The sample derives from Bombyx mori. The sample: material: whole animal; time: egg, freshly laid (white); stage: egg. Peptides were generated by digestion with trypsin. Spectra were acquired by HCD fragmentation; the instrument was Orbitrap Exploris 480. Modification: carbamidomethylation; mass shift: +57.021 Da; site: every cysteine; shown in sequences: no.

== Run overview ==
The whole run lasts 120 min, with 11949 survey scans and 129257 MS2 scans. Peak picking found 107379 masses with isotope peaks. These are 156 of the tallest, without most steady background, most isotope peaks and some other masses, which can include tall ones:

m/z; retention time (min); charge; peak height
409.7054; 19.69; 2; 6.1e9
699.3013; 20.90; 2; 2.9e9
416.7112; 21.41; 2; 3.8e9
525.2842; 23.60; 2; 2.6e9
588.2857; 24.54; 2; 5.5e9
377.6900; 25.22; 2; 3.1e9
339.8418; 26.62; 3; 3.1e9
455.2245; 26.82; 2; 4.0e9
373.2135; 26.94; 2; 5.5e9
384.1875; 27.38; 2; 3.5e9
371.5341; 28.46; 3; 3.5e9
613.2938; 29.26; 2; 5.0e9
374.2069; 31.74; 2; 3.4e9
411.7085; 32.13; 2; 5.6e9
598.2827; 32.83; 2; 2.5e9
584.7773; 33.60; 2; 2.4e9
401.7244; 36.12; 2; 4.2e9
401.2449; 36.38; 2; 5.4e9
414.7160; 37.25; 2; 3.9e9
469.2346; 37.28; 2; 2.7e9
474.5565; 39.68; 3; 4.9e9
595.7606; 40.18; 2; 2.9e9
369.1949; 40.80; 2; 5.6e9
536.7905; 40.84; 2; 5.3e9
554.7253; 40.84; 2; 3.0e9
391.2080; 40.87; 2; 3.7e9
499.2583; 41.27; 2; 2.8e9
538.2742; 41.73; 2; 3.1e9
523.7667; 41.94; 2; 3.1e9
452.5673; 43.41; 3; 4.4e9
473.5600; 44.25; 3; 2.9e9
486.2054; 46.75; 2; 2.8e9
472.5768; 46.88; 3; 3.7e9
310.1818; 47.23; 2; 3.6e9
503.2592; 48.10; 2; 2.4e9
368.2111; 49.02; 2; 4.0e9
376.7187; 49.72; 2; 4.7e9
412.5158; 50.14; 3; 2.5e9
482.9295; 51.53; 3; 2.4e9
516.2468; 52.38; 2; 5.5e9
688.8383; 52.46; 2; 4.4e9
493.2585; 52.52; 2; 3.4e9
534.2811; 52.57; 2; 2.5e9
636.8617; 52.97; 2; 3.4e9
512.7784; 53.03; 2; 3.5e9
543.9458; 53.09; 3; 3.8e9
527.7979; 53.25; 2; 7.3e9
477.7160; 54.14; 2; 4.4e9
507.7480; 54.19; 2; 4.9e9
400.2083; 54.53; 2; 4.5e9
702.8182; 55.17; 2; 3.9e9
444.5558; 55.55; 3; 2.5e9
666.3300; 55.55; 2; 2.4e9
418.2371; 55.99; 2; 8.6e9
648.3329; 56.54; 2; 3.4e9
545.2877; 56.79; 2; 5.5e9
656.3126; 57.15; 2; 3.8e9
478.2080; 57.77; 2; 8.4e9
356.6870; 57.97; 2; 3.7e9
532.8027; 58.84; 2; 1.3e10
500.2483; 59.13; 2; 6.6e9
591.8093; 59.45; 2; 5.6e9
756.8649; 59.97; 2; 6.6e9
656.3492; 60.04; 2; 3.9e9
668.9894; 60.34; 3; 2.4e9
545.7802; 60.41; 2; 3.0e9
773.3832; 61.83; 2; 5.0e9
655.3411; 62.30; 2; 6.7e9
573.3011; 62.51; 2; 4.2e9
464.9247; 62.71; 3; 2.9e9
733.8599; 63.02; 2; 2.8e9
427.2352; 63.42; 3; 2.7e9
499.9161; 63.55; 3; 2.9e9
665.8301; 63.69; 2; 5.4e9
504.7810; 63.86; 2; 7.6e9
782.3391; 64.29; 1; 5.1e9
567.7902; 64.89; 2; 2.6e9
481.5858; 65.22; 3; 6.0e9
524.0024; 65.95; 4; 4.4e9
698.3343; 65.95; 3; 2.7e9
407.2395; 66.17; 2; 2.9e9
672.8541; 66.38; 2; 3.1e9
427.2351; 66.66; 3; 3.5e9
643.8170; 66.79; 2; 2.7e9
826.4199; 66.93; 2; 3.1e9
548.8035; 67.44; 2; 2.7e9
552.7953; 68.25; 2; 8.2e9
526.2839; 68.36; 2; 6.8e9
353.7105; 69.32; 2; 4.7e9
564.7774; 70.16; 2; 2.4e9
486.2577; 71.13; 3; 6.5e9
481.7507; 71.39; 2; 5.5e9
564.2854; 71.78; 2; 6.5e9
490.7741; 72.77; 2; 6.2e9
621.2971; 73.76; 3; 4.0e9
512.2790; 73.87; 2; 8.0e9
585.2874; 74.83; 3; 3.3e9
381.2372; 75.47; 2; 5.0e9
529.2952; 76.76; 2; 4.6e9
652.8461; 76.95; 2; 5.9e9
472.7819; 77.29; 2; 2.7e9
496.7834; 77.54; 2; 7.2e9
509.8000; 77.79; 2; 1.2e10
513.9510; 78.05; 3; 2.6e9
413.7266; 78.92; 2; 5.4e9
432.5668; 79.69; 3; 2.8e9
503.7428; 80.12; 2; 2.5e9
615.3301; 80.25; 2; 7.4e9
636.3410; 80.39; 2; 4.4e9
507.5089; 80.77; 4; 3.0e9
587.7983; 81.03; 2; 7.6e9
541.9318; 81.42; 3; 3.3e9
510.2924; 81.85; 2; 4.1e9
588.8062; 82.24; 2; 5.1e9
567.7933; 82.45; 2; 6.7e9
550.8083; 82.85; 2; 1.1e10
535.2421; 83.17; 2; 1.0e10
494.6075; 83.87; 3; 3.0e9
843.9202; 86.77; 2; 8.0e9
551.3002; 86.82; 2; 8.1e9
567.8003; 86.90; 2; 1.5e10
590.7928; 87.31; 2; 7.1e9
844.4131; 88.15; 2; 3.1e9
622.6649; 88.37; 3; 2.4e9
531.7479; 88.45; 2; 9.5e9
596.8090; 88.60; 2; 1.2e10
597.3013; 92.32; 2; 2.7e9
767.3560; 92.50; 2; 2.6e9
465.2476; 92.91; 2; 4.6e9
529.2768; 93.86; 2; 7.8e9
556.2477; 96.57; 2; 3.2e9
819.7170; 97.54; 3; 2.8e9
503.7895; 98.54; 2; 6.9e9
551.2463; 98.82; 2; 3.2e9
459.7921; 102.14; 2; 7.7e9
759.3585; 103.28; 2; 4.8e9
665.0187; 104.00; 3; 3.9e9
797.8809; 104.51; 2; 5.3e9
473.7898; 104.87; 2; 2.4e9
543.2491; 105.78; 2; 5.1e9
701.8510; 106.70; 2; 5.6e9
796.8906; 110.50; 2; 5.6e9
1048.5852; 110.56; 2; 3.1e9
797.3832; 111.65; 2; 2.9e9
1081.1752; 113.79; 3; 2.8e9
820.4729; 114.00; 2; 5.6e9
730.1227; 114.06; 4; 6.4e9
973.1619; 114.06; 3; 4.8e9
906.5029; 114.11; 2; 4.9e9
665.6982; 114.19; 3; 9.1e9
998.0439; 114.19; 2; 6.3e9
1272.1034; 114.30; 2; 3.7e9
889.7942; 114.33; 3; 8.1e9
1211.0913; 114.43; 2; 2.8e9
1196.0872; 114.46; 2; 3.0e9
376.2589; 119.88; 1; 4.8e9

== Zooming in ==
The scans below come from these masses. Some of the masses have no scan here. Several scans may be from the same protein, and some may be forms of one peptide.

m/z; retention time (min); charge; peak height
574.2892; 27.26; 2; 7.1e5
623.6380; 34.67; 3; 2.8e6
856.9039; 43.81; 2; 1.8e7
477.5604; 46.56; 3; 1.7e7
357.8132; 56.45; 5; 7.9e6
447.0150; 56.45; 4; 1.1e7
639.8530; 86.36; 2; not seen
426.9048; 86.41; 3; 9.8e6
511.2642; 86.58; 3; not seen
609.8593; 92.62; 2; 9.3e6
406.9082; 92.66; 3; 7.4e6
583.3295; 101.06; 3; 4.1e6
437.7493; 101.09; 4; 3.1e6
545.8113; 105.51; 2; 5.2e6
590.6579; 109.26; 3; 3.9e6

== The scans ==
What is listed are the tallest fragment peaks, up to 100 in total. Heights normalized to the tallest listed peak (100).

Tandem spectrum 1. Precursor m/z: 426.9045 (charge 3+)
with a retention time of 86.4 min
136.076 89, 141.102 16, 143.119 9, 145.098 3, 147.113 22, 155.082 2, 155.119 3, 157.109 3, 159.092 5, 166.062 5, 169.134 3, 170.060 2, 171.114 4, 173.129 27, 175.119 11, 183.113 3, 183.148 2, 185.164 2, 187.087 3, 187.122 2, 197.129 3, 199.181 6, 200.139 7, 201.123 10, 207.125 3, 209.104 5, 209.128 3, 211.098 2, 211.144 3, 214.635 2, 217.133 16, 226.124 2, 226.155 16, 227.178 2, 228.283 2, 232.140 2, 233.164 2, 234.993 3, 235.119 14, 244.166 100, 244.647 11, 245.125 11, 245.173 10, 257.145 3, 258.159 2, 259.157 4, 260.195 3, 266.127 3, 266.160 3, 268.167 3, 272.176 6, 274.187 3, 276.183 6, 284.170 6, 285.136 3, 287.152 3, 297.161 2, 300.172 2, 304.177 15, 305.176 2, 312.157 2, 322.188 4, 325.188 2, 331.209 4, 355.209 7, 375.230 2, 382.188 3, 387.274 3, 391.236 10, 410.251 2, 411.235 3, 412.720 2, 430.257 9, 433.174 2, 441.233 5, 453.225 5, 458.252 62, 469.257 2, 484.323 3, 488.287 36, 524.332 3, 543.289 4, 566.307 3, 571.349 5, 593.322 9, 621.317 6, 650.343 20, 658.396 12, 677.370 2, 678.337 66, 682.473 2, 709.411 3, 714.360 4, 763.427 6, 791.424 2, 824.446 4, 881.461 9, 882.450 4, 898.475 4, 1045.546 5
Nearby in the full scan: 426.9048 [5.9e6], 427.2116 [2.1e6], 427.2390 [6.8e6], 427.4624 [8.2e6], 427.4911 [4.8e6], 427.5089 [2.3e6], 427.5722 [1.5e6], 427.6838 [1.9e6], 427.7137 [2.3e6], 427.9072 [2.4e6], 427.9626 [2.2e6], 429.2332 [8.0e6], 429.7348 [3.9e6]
Suggested sequence: RFPGYGLPFPK - 99%
Ion assignments: 244.166 (y2), 136.076 (immonium Y), 678.337 (b6), 458.252 (b4), 488.287 (y4), 147.113 (y1), 650.343 (a6), 226.155 (y2-H2O), 304.177 (b2), 658.396 (y6), 244.647 (y4^2), 391.236 (y3), 593.322 (a5), 143.119 (internal GL-CO), 430.257 (a4), 621.317 (b5), 276.183 (a2), 763.427 (a7), 171.114 (internal GL), 411.235 (y7^2), 211.144 (internal LP), 268.167 (internal GLP), 287.152 (b2-NH3), 791.424 (b7), 183.148 (internal LP-CO), 155.082 (internal PG)

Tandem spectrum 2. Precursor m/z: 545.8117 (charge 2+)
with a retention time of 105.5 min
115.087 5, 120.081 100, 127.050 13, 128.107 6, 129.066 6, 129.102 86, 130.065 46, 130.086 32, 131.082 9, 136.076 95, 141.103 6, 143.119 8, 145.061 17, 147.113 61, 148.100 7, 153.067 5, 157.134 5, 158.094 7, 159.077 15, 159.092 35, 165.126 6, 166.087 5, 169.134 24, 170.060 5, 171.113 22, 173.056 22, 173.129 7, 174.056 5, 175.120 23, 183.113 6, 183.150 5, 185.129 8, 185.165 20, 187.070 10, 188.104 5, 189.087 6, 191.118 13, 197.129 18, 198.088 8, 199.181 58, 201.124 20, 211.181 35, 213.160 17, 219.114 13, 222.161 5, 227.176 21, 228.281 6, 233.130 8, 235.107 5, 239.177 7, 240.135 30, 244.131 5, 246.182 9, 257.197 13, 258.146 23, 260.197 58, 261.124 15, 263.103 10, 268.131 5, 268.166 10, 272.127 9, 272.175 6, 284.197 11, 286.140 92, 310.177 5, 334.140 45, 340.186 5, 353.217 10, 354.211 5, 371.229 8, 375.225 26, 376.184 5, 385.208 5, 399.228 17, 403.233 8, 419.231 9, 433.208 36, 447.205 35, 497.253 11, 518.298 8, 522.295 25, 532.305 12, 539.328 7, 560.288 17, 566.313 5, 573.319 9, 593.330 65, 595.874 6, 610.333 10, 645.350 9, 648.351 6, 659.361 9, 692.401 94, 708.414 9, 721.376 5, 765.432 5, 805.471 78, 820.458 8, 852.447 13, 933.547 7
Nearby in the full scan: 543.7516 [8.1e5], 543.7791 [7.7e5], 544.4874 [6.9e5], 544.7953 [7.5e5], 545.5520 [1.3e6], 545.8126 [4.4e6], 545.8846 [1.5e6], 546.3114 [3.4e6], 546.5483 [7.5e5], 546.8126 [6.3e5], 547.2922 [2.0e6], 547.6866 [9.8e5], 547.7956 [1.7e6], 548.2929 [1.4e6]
Suggested sequence: GDLLVAFDIK - 99%
Ion assignments: 120.081 (immonium F), 692.401 (y6), 286.140 (b3), 129.102 (y1-H2O), 593.330 (y5), 147.113 (y1), 260.197 (y2), 334.140 (internal AFD), 433.208 (internal VAFD), 130.086 (y1-NH3), 375.225 (y3), 522.295 (y4), 258.146 (a3), 173.056 (b2), 145.061 (a2), 399.228 (b4), 284.197 (internal LVA), 371.229 (a4), 268.131 (b3-H2O)

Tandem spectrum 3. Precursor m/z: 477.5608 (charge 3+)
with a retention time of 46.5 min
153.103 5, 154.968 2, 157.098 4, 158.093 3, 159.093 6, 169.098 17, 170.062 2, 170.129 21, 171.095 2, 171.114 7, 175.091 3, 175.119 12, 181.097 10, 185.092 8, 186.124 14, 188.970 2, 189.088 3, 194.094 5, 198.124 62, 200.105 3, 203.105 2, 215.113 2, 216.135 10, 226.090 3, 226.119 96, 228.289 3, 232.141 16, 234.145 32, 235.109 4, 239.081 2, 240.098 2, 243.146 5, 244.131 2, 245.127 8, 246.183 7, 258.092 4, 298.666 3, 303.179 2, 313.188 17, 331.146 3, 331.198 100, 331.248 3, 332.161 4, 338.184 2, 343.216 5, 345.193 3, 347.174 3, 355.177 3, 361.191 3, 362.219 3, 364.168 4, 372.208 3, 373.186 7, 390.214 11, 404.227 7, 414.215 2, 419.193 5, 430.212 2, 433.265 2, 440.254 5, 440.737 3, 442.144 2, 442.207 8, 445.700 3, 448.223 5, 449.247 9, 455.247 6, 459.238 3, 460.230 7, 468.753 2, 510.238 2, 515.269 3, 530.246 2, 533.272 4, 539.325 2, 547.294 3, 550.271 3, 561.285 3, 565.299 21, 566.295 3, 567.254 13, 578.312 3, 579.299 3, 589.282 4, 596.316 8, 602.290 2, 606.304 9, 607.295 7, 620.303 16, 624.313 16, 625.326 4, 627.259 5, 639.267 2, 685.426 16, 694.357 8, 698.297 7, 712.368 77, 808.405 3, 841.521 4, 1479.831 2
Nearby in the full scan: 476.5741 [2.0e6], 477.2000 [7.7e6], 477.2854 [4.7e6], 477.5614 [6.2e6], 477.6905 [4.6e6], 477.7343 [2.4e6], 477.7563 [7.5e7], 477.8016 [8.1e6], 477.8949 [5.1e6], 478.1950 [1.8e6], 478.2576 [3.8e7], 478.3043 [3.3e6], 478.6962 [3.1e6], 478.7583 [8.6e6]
Suggested sequence: not identified

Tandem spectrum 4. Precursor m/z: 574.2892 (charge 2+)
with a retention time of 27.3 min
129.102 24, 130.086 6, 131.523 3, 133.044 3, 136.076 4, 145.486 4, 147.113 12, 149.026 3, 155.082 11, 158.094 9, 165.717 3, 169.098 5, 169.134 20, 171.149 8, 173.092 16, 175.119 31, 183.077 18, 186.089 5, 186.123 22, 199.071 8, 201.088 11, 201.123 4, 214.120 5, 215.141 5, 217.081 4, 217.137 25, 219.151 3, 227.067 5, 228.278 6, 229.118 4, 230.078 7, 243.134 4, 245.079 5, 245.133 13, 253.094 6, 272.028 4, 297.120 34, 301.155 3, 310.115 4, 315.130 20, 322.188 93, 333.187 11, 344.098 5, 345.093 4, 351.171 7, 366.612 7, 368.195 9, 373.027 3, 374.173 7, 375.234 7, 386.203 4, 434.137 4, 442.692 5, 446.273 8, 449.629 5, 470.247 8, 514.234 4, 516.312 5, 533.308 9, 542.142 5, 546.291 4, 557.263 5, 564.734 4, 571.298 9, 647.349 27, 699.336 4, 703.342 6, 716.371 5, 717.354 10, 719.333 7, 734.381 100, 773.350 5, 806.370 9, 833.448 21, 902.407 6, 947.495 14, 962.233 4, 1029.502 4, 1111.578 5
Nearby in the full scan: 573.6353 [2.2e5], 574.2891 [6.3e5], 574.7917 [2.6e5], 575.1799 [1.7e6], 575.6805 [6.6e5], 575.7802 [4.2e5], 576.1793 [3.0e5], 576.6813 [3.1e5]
Suggested sequence: EANVSNSATVR - 99%
Ion assignments: 734.381 (y7), 297.120 (b3-H2O), 175.119 (y1), 647.349 (y6), 186.123 (internal NV-CO), 833.448 (y8), 315.130 (b3), 183.077 (b2-H2O), 173.092 (a2), 947.495 (y9), 201.088 (b2), 717.354 (y7-NH3), 533.308 (y5), 158.094 (y1-NH3), 446.273 (y4), 375.234 (y3), 214.120 (internal NV), 186.089 (internal AN), 716.371 (y7-H2O), 773.350 (b8), 201.123 (internal TV)

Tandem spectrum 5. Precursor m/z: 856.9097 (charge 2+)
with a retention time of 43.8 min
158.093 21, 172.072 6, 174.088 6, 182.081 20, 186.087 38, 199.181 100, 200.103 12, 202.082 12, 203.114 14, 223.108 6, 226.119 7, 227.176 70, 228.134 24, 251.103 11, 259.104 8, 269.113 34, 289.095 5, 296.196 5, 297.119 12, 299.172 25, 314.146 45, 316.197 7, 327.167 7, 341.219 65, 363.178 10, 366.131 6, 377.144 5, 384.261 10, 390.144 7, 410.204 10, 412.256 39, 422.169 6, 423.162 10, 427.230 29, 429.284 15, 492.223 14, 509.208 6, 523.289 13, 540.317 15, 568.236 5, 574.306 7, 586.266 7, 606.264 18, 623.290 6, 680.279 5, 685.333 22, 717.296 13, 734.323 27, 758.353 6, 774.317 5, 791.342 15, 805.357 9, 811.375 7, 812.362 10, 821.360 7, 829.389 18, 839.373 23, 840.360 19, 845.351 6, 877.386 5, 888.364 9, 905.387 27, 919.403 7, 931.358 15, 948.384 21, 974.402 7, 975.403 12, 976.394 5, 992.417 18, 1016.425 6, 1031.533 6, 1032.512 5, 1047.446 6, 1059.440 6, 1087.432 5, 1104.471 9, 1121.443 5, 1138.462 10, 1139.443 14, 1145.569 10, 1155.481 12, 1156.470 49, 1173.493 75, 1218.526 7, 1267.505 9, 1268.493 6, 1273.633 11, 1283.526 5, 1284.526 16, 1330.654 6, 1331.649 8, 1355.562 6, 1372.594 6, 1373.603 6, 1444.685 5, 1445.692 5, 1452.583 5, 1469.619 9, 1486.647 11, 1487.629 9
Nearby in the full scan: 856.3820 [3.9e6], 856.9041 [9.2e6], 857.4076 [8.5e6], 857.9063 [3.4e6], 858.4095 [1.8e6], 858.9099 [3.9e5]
Suggested sequence: ILNAQPQHENQGNSY - 90%
Ion assignments: 199.181 (a2), 1173.493 (y10), 227.176 (b2), 341.219 (b3), 1156.470 (y10-NH3), 314.146 (internal NAQ), 412.256 (b4), 186.087 (internal NA), 269.113 (y2), 427.230 (internal LNAQ), 734.323 (internal PQHENQ), 299.172 (internal LNA), 228.134 (internal LN), 948.384 (y8), 158.093 (internal NA-CO), 182.081 (y1), 606.264 (internal PQHEN), 1284.526 (y11-NH3), 540.317 (b5), 931.358 (y8-NH3), 492.223 (internal PQHE), 523.289 (b5-NH3), 200.103 (internal AQ), 202.082 (internal NS), 1155.481 (y10-H2O), 1486.647 (y13), 251.103 (y2-H2O), 1273.633 (b11), 1145.569 (b10), 384.261 (a4), 363.178 (internal PQH), 1469.619 (y13-NH3), 259.104 (internal GNS), 1331.649 (b12+i), 226.119 (internal QP), 422.169 (y4-H2O), 1373.603 (y12+i), 1372.594 (y12), 509.208 (internal QHEN), 1355.562 (y12-NH3), 366.131 (y3-NH3), 174.088 (internal NS-CO), 172.072 (internal GN), 1330.654 (b12), 1031.533 (b9), 1283.526 (y11-H2O), 568.236 (y5), 1445.692 (b13+i), 1444.685 (b13)

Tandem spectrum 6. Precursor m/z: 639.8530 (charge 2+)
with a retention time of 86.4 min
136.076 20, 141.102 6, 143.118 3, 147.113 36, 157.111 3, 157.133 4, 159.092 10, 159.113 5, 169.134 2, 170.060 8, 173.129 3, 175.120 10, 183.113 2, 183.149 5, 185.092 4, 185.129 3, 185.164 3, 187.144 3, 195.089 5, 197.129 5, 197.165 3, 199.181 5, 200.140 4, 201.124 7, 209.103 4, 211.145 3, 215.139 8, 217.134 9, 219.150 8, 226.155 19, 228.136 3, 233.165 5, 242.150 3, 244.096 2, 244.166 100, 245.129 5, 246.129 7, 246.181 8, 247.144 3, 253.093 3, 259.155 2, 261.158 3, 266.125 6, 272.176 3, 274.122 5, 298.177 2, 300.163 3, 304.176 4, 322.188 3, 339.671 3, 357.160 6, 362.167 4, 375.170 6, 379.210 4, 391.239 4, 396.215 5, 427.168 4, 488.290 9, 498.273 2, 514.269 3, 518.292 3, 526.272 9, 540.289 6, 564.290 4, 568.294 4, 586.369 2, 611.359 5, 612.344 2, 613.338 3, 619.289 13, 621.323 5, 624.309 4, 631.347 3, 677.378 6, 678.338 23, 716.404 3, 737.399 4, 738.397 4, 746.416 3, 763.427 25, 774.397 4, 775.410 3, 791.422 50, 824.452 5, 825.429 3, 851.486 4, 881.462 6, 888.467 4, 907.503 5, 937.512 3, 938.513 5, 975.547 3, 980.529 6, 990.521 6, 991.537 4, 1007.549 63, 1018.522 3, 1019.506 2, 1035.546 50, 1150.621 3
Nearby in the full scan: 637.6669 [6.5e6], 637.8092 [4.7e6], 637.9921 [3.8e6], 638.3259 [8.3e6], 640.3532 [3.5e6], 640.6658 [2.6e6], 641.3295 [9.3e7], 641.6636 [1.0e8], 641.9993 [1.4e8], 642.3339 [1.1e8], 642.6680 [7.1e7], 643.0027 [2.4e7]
The same neutral mass as scan 1, in a different charge state and at about the same time. The peaks in common include scan 1's b2, b5, b6, b7, y1, y2, y3 and y4.
Suggested sequence: RFPGYGLPFPK - 99%
Ion assignments: 244.166 (y2), 1007.549 (a9), 791.422 (b7), 1035.546 (b9), 147.113 (y1), 763.427 (a7), 678.338 (b6), 136.076 (immonium Y), 226.155 (y2-H2O), 488.290 (y4), 217.134 (internal FP-CO), 375.170 (internal PGYG), 183.149 (internal LP-CO), 621.323 (b5), 245.129 (internal FP), 396.215 (b7^2), 304.176 (b2), 391.239 (y3), 774.397 (b7-NH3), 888.467 (b8), 211.145 (internal LP), 975.547 (y9), 1018.522 (b9-NH3), 339.671 (b6^2), 631.347 (prec-NH3^2)

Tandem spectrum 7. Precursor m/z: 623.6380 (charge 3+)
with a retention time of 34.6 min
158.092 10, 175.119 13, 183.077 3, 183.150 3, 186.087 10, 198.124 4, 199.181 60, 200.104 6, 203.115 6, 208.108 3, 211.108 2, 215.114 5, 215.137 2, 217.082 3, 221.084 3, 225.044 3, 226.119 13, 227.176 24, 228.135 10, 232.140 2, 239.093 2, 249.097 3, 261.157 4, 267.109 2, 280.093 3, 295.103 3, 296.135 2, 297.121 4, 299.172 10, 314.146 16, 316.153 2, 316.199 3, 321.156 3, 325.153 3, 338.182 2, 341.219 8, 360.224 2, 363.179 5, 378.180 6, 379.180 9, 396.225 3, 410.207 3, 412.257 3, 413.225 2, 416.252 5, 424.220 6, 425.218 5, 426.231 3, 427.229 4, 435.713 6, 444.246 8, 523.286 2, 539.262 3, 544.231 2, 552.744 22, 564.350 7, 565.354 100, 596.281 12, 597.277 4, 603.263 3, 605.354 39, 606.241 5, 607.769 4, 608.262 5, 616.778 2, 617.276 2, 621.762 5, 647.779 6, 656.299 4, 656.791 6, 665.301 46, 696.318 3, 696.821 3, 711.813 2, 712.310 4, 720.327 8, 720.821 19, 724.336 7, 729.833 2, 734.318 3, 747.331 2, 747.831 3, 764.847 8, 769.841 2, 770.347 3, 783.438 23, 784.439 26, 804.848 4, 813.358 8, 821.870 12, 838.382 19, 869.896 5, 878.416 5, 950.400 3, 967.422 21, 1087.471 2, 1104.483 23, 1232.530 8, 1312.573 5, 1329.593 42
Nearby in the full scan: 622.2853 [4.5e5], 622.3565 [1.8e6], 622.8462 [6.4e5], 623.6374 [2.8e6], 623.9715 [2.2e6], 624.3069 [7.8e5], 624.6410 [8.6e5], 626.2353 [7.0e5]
Against scan 5, this peptide measures about 156.09 Da heavier. The peaks in common include scan 5's b2, b3 and b4. Shifted by that mass: scan 5's y5 to 724.336 (y6 here), y8 to 1104.483 (y9 here), y10 to 1329.593 (y11 here).
Suggested sequence: ILNAQPQHENQGNSYR - 99%
Ion assignments: 199.181 (a2), 665.301 (y11^2), 1329.593 (y11), 227.176 (b2), 1104.483 (y9), 552.744 (y9^2), 967.422 (y8), 838.382 (y7), 720.821 (y12-NH3^2), 314.146 (internal NAQ), 226.119 (internal QP), 175.119 (y1), 596.281 (y5), 821.870 (y14^2), 299.172 (internal LNA), 228.135 (internal LN), 186.087 (internal NA), 158.092 (y1-NH3), 720.327 (y12-H2O^2), 341.219 (b3), 764.847 (y13^2), 1232.530 (y10), 813.358 (y14-NH3^2), 724.336 (y6), 656.791 (y11-NH3^2), 200.104 (internal AQ), 608.262 (y10-NH3^2), 425.218 (y3), 878.416 (y15^2), 869.896 (y15-NH3^2), 1312.573 (y11-NH3), 363.179 (internal PQH), 607.769 (y10-H2O^2), 198.124 (internal QP-CO), 427.229 (internal LNAQ), 656.299 (y11-H2O^2), 734.318 (internal PQHENQ), 539.262 (y4), 412.257 (b4), 321.156 (y2-NH3), 249.097 (internal HE-H2O), 950.400 (y8-NH3), 523.286 (b5-NH3), 544.231 (y9-NH3^2), 267.109 (internal HE), 617.276 (y10^2+i), 616.778 (y10^2), 338.182 (y2), 1087.471 (y9-NH3)

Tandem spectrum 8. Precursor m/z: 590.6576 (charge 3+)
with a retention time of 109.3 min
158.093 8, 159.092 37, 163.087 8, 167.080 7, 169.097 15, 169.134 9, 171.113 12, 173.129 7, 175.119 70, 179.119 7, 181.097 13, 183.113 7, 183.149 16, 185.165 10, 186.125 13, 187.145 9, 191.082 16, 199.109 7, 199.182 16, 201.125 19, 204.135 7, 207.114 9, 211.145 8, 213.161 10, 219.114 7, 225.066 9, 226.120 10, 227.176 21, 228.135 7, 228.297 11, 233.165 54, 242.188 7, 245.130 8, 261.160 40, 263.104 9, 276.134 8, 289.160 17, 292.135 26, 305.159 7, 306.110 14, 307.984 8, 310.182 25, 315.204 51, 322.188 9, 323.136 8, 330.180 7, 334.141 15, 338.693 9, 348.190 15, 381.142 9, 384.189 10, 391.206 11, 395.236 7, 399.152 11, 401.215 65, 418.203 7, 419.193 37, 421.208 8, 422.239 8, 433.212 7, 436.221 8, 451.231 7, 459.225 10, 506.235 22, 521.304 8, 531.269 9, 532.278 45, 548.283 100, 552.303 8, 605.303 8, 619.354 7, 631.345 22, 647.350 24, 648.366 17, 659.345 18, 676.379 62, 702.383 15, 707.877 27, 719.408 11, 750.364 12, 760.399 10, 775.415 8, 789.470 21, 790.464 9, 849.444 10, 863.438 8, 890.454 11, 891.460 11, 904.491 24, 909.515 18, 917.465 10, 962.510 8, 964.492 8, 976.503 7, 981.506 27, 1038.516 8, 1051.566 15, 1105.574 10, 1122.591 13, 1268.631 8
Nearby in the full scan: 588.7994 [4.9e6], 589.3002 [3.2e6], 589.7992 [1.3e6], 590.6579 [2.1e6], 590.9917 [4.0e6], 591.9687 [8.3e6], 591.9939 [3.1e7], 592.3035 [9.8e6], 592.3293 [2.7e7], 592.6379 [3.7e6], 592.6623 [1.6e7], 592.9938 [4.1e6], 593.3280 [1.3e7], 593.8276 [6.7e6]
Suggested sequence: KGDLLVAFDIKFPER plus a sodium ion in place of a proton (+21.982 Da), site not determined - 90%
Ion assignments: 548.283 (y4), 175.119 (y1), 401.215 (y3), 676.379 (y5), 532.278 (b5-NH3), 419.193 (b4-NH3), 981.506 (b9), 904.491 (y7), 631.345 (b6-NH3), 227.176 (internal LL), 789.470 (y6), 659.345 (y5-NH3), 648.366 (b6), 199.182 (internal LL-CO), 702.383 (b7-NH3), 334.141 (internal AFD), 169.097 (b2-NH3), 1051.566 (y8), 306.110 (b3-NH3), 1122.591 (y9), 186.125 (b2), 171.113 (internal VA), 719.408 (b7), 213.161 (internal LV), 1105.574 (y9-NH3), 384.189 (y3-NH3), 185.165 (internal LV-CO), 849.444 (b8-NH3), 263.104 (internal FD), 338.693 (y5^2), 158.093 (y1-NH3), 436.221 (b4), 323.136 (b3), 245.130 (internal FP), 421.208 (internal GD[Cation:Na]LL), 219.114 (internal AF), 330.180 (y5-NH3^2), 418.203 (b4-H2O), 433.212 (internal VAFD), 242.188 (internal IK), 395.236 (y6^2)

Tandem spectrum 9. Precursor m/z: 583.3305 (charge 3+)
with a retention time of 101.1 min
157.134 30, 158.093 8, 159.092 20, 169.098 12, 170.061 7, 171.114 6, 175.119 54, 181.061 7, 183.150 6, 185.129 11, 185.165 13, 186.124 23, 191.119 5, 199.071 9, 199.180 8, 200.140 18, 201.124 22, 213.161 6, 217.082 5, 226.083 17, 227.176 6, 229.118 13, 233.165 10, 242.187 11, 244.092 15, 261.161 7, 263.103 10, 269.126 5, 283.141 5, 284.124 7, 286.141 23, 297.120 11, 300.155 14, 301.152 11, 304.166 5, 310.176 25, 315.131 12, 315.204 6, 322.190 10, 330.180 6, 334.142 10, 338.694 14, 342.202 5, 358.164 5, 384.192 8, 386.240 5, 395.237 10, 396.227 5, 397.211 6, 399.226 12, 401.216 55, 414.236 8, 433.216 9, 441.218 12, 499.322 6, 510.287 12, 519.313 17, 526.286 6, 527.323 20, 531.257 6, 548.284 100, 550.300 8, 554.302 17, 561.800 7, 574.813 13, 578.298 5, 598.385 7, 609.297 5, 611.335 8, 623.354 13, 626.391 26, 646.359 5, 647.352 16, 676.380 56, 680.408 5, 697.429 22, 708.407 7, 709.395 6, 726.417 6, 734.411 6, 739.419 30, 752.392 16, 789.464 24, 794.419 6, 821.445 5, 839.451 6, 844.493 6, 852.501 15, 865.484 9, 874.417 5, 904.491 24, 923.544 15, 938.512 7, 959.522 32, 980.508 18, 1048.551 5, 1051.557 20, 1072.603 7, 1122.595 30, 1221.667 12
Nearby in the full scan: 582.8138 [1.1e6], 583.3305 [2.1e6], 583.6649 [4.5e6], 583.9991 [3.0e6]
Relative to scan 8, the neutral mass is about 21.98 Da lighter. Shared peaks include that scan's y4, y5, y5^2, y6, y6^2, y7, y8 and y9. Moved by the same mass: that scan's b3 to 301.152, b4 to 414.236, b6 to 626.391, b7 to 697.429, b9 to 959.522.
Suggested sequence: KGDLLVAFDIKFPER - 99%
Ion assignments: 548.284 (y4), 676.380 (y5), 401.216 (y3), 175.119 (y1), 959.522 (b9), 1122.595 (y9), 626.391 (b6), 904.491 (y7), 789.464 (y6), 286.141 (internal GDL), 186.124 (b2), 697.429 (b7), 201.124 (internal DL-CO), 527.323 (b5), 1051.557 (y8), 338.694 (y5^2), 185.165 (internal LV-CO), 229.118 (internal DL), 1221.667 (y10), 399.226 (internal GDLL), 169.098 (b2-NH3), 510.287 (b5-NH3), 301.152 (b3), 242.187 (internal IK), 263.103 (internal FD), 334.142 (internal AFD), 395.237 (y6^2), 199.180 (internal LL-CO), 611.335 (y10^2), 414.236 (b4), 384.192 (y3-NH3), 158.093 (y1-NH3), 284.124 (b3-NH3), 561.800 (y9^2), 1072.603 (b10), 499.322 (a5), 330.180 (y5-NH3^2), 171.114 (internal VA), 526.286 (y8^2), 213.161 (internal LV), 397.211 (b4-NH3), 227.176 (internal LL), 531.257 (y4-NH3), 844.493 (b8), 396.227 (b4-H2O), 386.240 (a4), 680.408 (b7-NH3), 342.202 (internal DLL), 283.141 (b3-H2O), 304.166 (y2)

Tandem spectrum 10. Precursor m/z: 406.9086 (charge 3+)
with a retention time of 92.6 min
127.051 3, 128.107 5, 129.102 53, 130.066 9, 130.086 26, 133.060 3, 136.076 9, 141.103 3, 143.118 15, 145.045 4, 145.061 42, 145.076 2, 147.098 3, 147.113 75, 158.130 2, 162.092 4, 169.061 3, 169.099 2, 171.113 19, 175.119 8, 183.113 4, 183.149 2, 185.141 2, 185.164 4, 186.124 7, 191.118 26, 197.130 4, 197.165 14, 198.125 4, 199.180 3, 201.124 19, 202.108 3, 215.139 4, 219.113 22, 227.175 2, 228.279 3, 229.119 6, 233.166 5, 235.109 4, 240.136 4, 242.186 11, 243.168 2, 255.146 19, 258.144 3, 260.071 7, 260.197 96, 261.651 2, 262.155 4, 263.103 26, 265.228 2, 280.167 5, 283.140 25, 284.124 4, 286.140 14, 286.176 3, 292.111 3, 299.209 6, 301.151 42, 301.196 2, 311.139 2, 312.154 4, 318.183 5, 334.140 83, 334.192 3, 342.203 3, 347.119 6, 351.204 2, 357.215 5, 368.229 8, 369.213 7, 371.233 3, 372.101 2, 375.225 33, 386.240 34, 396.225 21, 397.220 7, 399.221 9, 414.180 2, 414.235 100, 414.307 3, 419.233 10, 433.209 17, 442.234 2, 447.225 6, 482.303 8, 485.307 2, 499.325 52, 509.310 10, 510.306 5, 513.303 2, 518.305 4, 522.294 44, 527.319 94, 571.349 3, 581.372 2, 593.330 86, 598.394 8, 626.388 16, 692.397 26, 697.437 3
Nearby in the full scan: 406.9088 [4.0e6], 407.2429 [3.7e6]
Compared with scan 2, this peptide measures about 128.10 Da heavier. The peaks in common include scan 2's y1, y2, y3, y4, y5 and y6. Moved by the same mass: scan 2's b2 to 301.151 (b3 here), b3 to 414.235 (b4 here), b4 to 527.319 (b5 here).
Suggested sequence: KGDLLVAFDIK - 99%
Ion assignments: 414.235 (b4), 260.197 (y2), 527.319 (b5), 593.330 (y5), 334.140 (internal AFD), 147.113 (y1), 129.102 (y1-H2O), 499.325 (a5), 522.294 (y4), 301.151 (b3), 386.240 (a4), 375.225 (y3), 130.086 (y1-NH3), 191.118 (internal AF-CO), 692.397 (y6), 263.103 (internal FD), 283.140 (b3-H2O), 219.113 (internal AF), 396.225 (b4-H2O), 201.124 (internal DL-CO), 171.113 (internal VA), 433.209 (internal VAFD), 626.388 (b6), 143.118 (internal VA-CO), 286.140 (internal GDL), 242.186 (y2-H2O), 509.310 (b5-H2O), 399.221 (internal GDLL), 598.394 (a6), 186.124 (b2), 447.225 (internal AFDI), 229.119 (internal DL), 318.183 (internal VAF), 357.215 (y3-H2O), 235.109 (internal FD-CO), 284.124 (b3-NH3), 342.203 (internal DLL), 199.180 (internal LL-CO), 261.651 (y4^2), 227.175 (internal LL), 243.168 (y2-NH3), 158.130 (a2), 169.099 (b2-NH3)

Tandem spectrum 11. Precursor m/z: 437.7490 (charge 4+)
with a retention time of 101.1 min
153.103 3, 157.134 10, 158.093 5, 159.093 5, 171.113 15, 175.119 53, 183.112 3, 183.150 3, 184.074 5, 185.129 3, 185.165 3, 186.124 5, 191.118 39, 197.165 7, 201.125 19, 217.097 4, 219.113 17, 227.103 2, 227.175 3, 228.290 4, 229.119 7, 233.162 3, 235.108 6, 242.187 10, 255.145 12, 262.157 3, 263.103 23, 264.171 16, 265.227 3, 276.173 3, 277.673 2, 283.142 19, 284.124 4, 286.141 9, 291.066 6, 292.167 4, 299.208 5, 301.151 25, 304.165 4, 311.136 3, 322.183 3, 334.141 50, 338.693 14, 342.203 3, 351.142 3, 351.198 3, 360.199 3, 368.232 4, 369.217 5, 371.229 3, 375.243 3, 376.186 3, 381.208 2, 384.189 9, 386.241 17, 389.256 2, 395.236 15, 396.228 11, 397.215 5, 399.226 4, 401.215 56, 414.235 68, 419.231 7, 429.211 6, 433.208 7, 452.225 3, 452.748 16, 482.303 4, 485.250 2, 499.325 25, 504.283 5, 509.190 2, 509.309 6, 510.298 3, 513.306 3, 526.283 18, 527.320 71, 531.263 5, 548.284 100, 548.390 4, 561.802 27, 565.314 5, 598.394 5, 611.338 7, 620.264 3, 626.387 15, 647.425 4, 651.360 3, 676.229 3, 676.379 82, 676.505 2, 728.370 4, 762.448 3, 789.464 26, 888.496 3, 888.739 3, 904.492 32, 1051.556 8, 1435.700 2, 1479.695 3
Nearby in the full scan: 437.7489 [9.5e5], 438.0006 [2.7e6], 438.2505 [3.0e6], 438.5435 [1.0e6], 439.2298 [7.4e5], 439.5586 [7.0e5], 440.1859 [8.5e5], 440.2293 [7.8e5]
Same neutral mass as scan 9, in a different charge state and at about the same time. Shared peaks include scan 9's y5^2, y6, y6^2, y7, y8, y8^2, y9^2 and y10^2.
Suggested sequence: KGDLLVAFDIKFPER - 99%
Ion assignments: 548.284 (y4), 676.379 (y5), 527.320 (b5), 414.235 (b4), 401.215 (y3), 175.119 (y1), 334.141 (internal AFD), 191.118 (internal AF-CO), 904.492 (y7), 561.802 (y9^2), 789.464 (y6), 301.151 (b3), 499.325 (a5), 263.103 (internal FD), 283.142 (b3-H2O), 201.125 (internal DL-CO), 526.283 (y8^2), 386.241 (a4), 219.113 (internal AF), 452.748 (y7^2), 171.113 (internal VA), 395.236 (y6^2), 626.387 (b6), 338.693 (y5^2), 396.228 (b4-H2O), 242.187 (internal IK), 384.189 (y3-NH3), 286.141 (internal GDL), 1051.556 (y8), 433.208 (internal VAFD), 611.338 (y10^2), 229.119 (internal DL), 509.309 (b5-H2O), 235.108 (internal FD-CO), 504.283 (internal FDIK), 158.093 (y1-NH3), 598.394 (a6), 186.124 (b2), 399.226 (internal GDLL), 304.165 (y2), 284.124 (b3-NH3), 342.203 (internal DLL), 376.186 (internal FDI), 227.175 (internal LL), 510.298 (b5-NH3), 276.173 (internal KF), 389.256 (internal IKF), 227.103 (internal PE)

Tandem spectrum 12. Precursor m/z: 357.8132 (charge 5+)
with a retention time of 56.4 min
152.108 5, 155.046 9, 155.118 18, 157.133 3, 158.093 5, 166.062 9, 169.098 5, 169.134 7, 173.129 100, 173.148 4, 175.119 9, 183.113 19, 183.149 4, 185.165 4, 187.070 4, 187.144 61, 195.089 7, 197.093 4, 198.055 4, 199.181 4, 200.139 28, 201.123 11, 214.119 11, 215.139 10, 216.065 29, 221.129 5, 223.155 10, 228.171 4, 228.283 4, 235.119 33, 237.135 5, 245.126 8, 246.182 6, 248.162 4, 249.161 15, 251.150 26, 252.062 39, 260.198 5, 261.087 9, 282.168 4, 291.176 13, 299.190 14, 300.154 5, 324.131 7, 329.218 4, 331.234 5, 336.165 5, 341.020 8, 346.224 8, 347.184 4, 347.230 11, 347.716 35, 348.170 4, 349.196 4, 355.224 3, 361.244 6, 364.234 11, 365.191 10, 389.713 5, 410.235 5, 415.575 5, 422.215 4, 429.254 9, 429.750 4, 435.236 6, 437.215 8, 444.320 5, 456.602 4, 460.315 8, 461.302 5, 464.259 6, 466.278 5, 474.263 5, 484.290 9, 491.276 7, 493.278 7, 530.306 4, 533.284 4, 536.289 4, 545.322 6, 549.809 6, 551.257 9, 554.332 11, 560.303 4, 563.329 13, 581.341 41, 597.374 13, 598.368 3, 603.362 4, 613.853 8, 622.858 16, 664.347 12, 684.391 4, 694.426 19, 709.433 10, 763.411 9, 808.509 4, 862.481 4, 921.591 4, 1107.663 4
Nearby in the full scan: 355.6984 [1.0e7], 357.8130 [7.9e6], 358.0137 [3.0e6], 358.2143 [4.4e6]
Suggested sequence: LTVNLHGEIVKPHTVK - 99%
Ion assignments: 187.144 (a2), 581.341 (y5), 622.858 (y11^2), 291.176 (y5^2), 563.329 (y5-H2O), 347.230 (y3), 554.332 (y10^2), 215.139 (b2), 365.191 (internal NLH), 709.433 (y6), 484.290 (y4), 437.215 (internal LHGE), 613.853 (y11-H2O^2), 324.131 (internal HGE), 491.276 (y13^3), 545.322 (y10-H2O^2), 435.236 (internal PHTV), 246.182 (y2), 464.259 (internal VNLH), 415.575 (y11^3), 300.154 (internal GEI), 466.278 (y4-H2O), 336.165 (internal PHT), 461.302 (y8^2), 410.235 (b4-H2O), 228.171 (y2-H2O), 808.509 (y7), 422.215 (internal NLHG), 329.218 (y3-H2O), 530.306 (b10-NH3^2), 921.591 (y8), 1107.663 (y10), 282.168 (y5-H2O^2), 355.224 (y6^2)
Looks chimeric with: TLYPHVLTK [z=3] - 248.162 (y2), 361.244 (y3), 460.315 (y4), 597.374 (y5), 694.426 (y6)

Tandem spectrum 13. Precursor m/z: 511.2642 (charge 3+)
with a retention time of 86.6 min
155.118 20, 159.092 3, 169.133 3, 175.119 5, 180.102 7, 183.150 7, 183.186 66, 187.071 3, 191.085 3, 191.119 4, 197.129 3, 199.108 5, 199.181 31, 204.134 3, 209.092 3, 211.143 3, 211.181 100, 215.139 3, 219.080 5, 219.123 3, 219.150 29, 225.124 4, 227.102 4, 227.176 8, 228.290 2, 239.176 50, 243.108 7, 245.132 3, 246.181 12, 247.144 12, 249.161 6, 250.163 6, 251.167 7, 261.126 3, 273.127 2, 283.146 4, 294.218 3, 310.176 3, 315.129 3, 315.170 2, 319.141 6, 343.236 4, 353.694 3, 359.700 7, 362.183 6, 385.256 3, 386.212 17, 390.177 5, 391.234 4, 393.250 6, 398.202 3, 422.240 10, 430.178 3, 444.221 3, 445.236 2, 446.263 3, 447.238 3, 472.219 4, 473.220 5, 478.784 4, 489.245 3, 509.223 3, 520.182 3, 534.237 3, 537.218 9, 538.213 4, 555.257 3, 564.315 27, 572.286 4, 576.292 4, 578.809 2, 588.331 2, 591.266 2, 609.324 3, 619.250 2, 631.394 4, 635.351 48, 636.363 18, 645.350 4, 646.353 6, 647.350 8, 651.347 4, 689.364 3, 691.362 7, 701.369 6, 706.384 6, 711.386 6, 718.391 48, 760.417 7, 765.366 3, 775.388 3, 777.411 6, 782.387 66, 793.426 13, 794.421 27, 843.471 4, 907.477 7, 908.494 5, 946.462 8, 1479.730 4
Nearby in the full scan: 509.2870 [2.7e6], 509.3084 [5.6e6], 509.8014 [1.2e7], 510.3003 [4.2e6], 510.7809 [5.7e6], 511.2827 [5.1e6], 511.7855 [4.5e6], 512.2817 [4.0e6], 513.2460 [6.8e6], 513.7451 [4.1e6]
Suggested sequence: FVEPLGEALEHYK - 40%
Ion assignments: 219.150 (a2), 247.144 (b2), 946.462 (y8), 310.176 (y2), 689.364 (y5), 447.238 (y3), 578.809 (y10^2)

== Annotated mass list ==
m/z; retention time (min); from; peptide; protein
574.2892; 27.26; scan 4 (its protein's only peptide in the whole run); EANVSNSATVR; EF-hand domain-containing protein (A0A8R2AEW1) (rests on one peptide)
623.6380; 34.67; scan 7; ILNAQPQHENQGNSYR; Uncharacterized protein (A0A8R2AQ12)
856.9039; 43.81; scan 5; ILNAQPQHENQGNSY; Uncharacterized protein (A0A8R2AQ12)
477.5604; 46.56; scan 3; unknown; -
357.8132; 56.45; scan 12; LTVNLHGEIVKPHTVK; DnaJ-5 (H6VTP5)
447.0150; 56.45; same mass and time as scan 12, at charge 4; LTVNLHGEIVKPHTVK; DnaJ-5 (H6VTP5)
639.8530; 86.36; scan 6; RFPGYGLPFPK; DnaJ-5 (H6VTP5)
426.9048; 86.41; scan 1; RFPGYGLPFPK; DnaJ-5 (H6VTP5)
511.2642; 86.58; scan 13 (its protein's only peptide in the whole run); FVEPLGEALEHYK (only a guess); DNA polymerase epsilon subunit 3 (A0A075DA16), if the peptide is right (rests on one peptide)
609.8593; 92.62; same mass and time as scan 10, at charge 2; KGDLLVAFDIK; DnaJ-5 (H6VTP5)
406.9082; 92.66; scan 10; KGDLLVAFDIK; DnaJ-5 (H6VTP5)
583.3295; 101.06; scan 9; KGDLLVAFDIKFPER; DnaJ-5 (H6VTP5)
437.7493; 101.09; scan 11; KGDLLVAFDIKFPER; DnaJ-5 (H6VTP5)
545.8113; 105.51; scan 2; GDLLVAFDIK; DnaJ-5 (H6VTP5)
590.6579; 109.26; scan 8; KGDLLVAFDIKFPER and a sodium ion in place of a proton (+21.982 Da), position not fixed by the fragments; DnaJ-5 (H6VTP5)

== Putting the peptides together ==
- Scans 1, 2, 6, 8, 9, 10, 11 and 12: 5 peptides of DnaJ-5 (H6VTP5). These scans cover residues 291-317 and 322-336 of its 351 residues.
- Scans 5 and 7: 2 peptides of Uncharacterized protein (A0A8R2AQ12). These scans cover residues 178-193 of its 230 residues.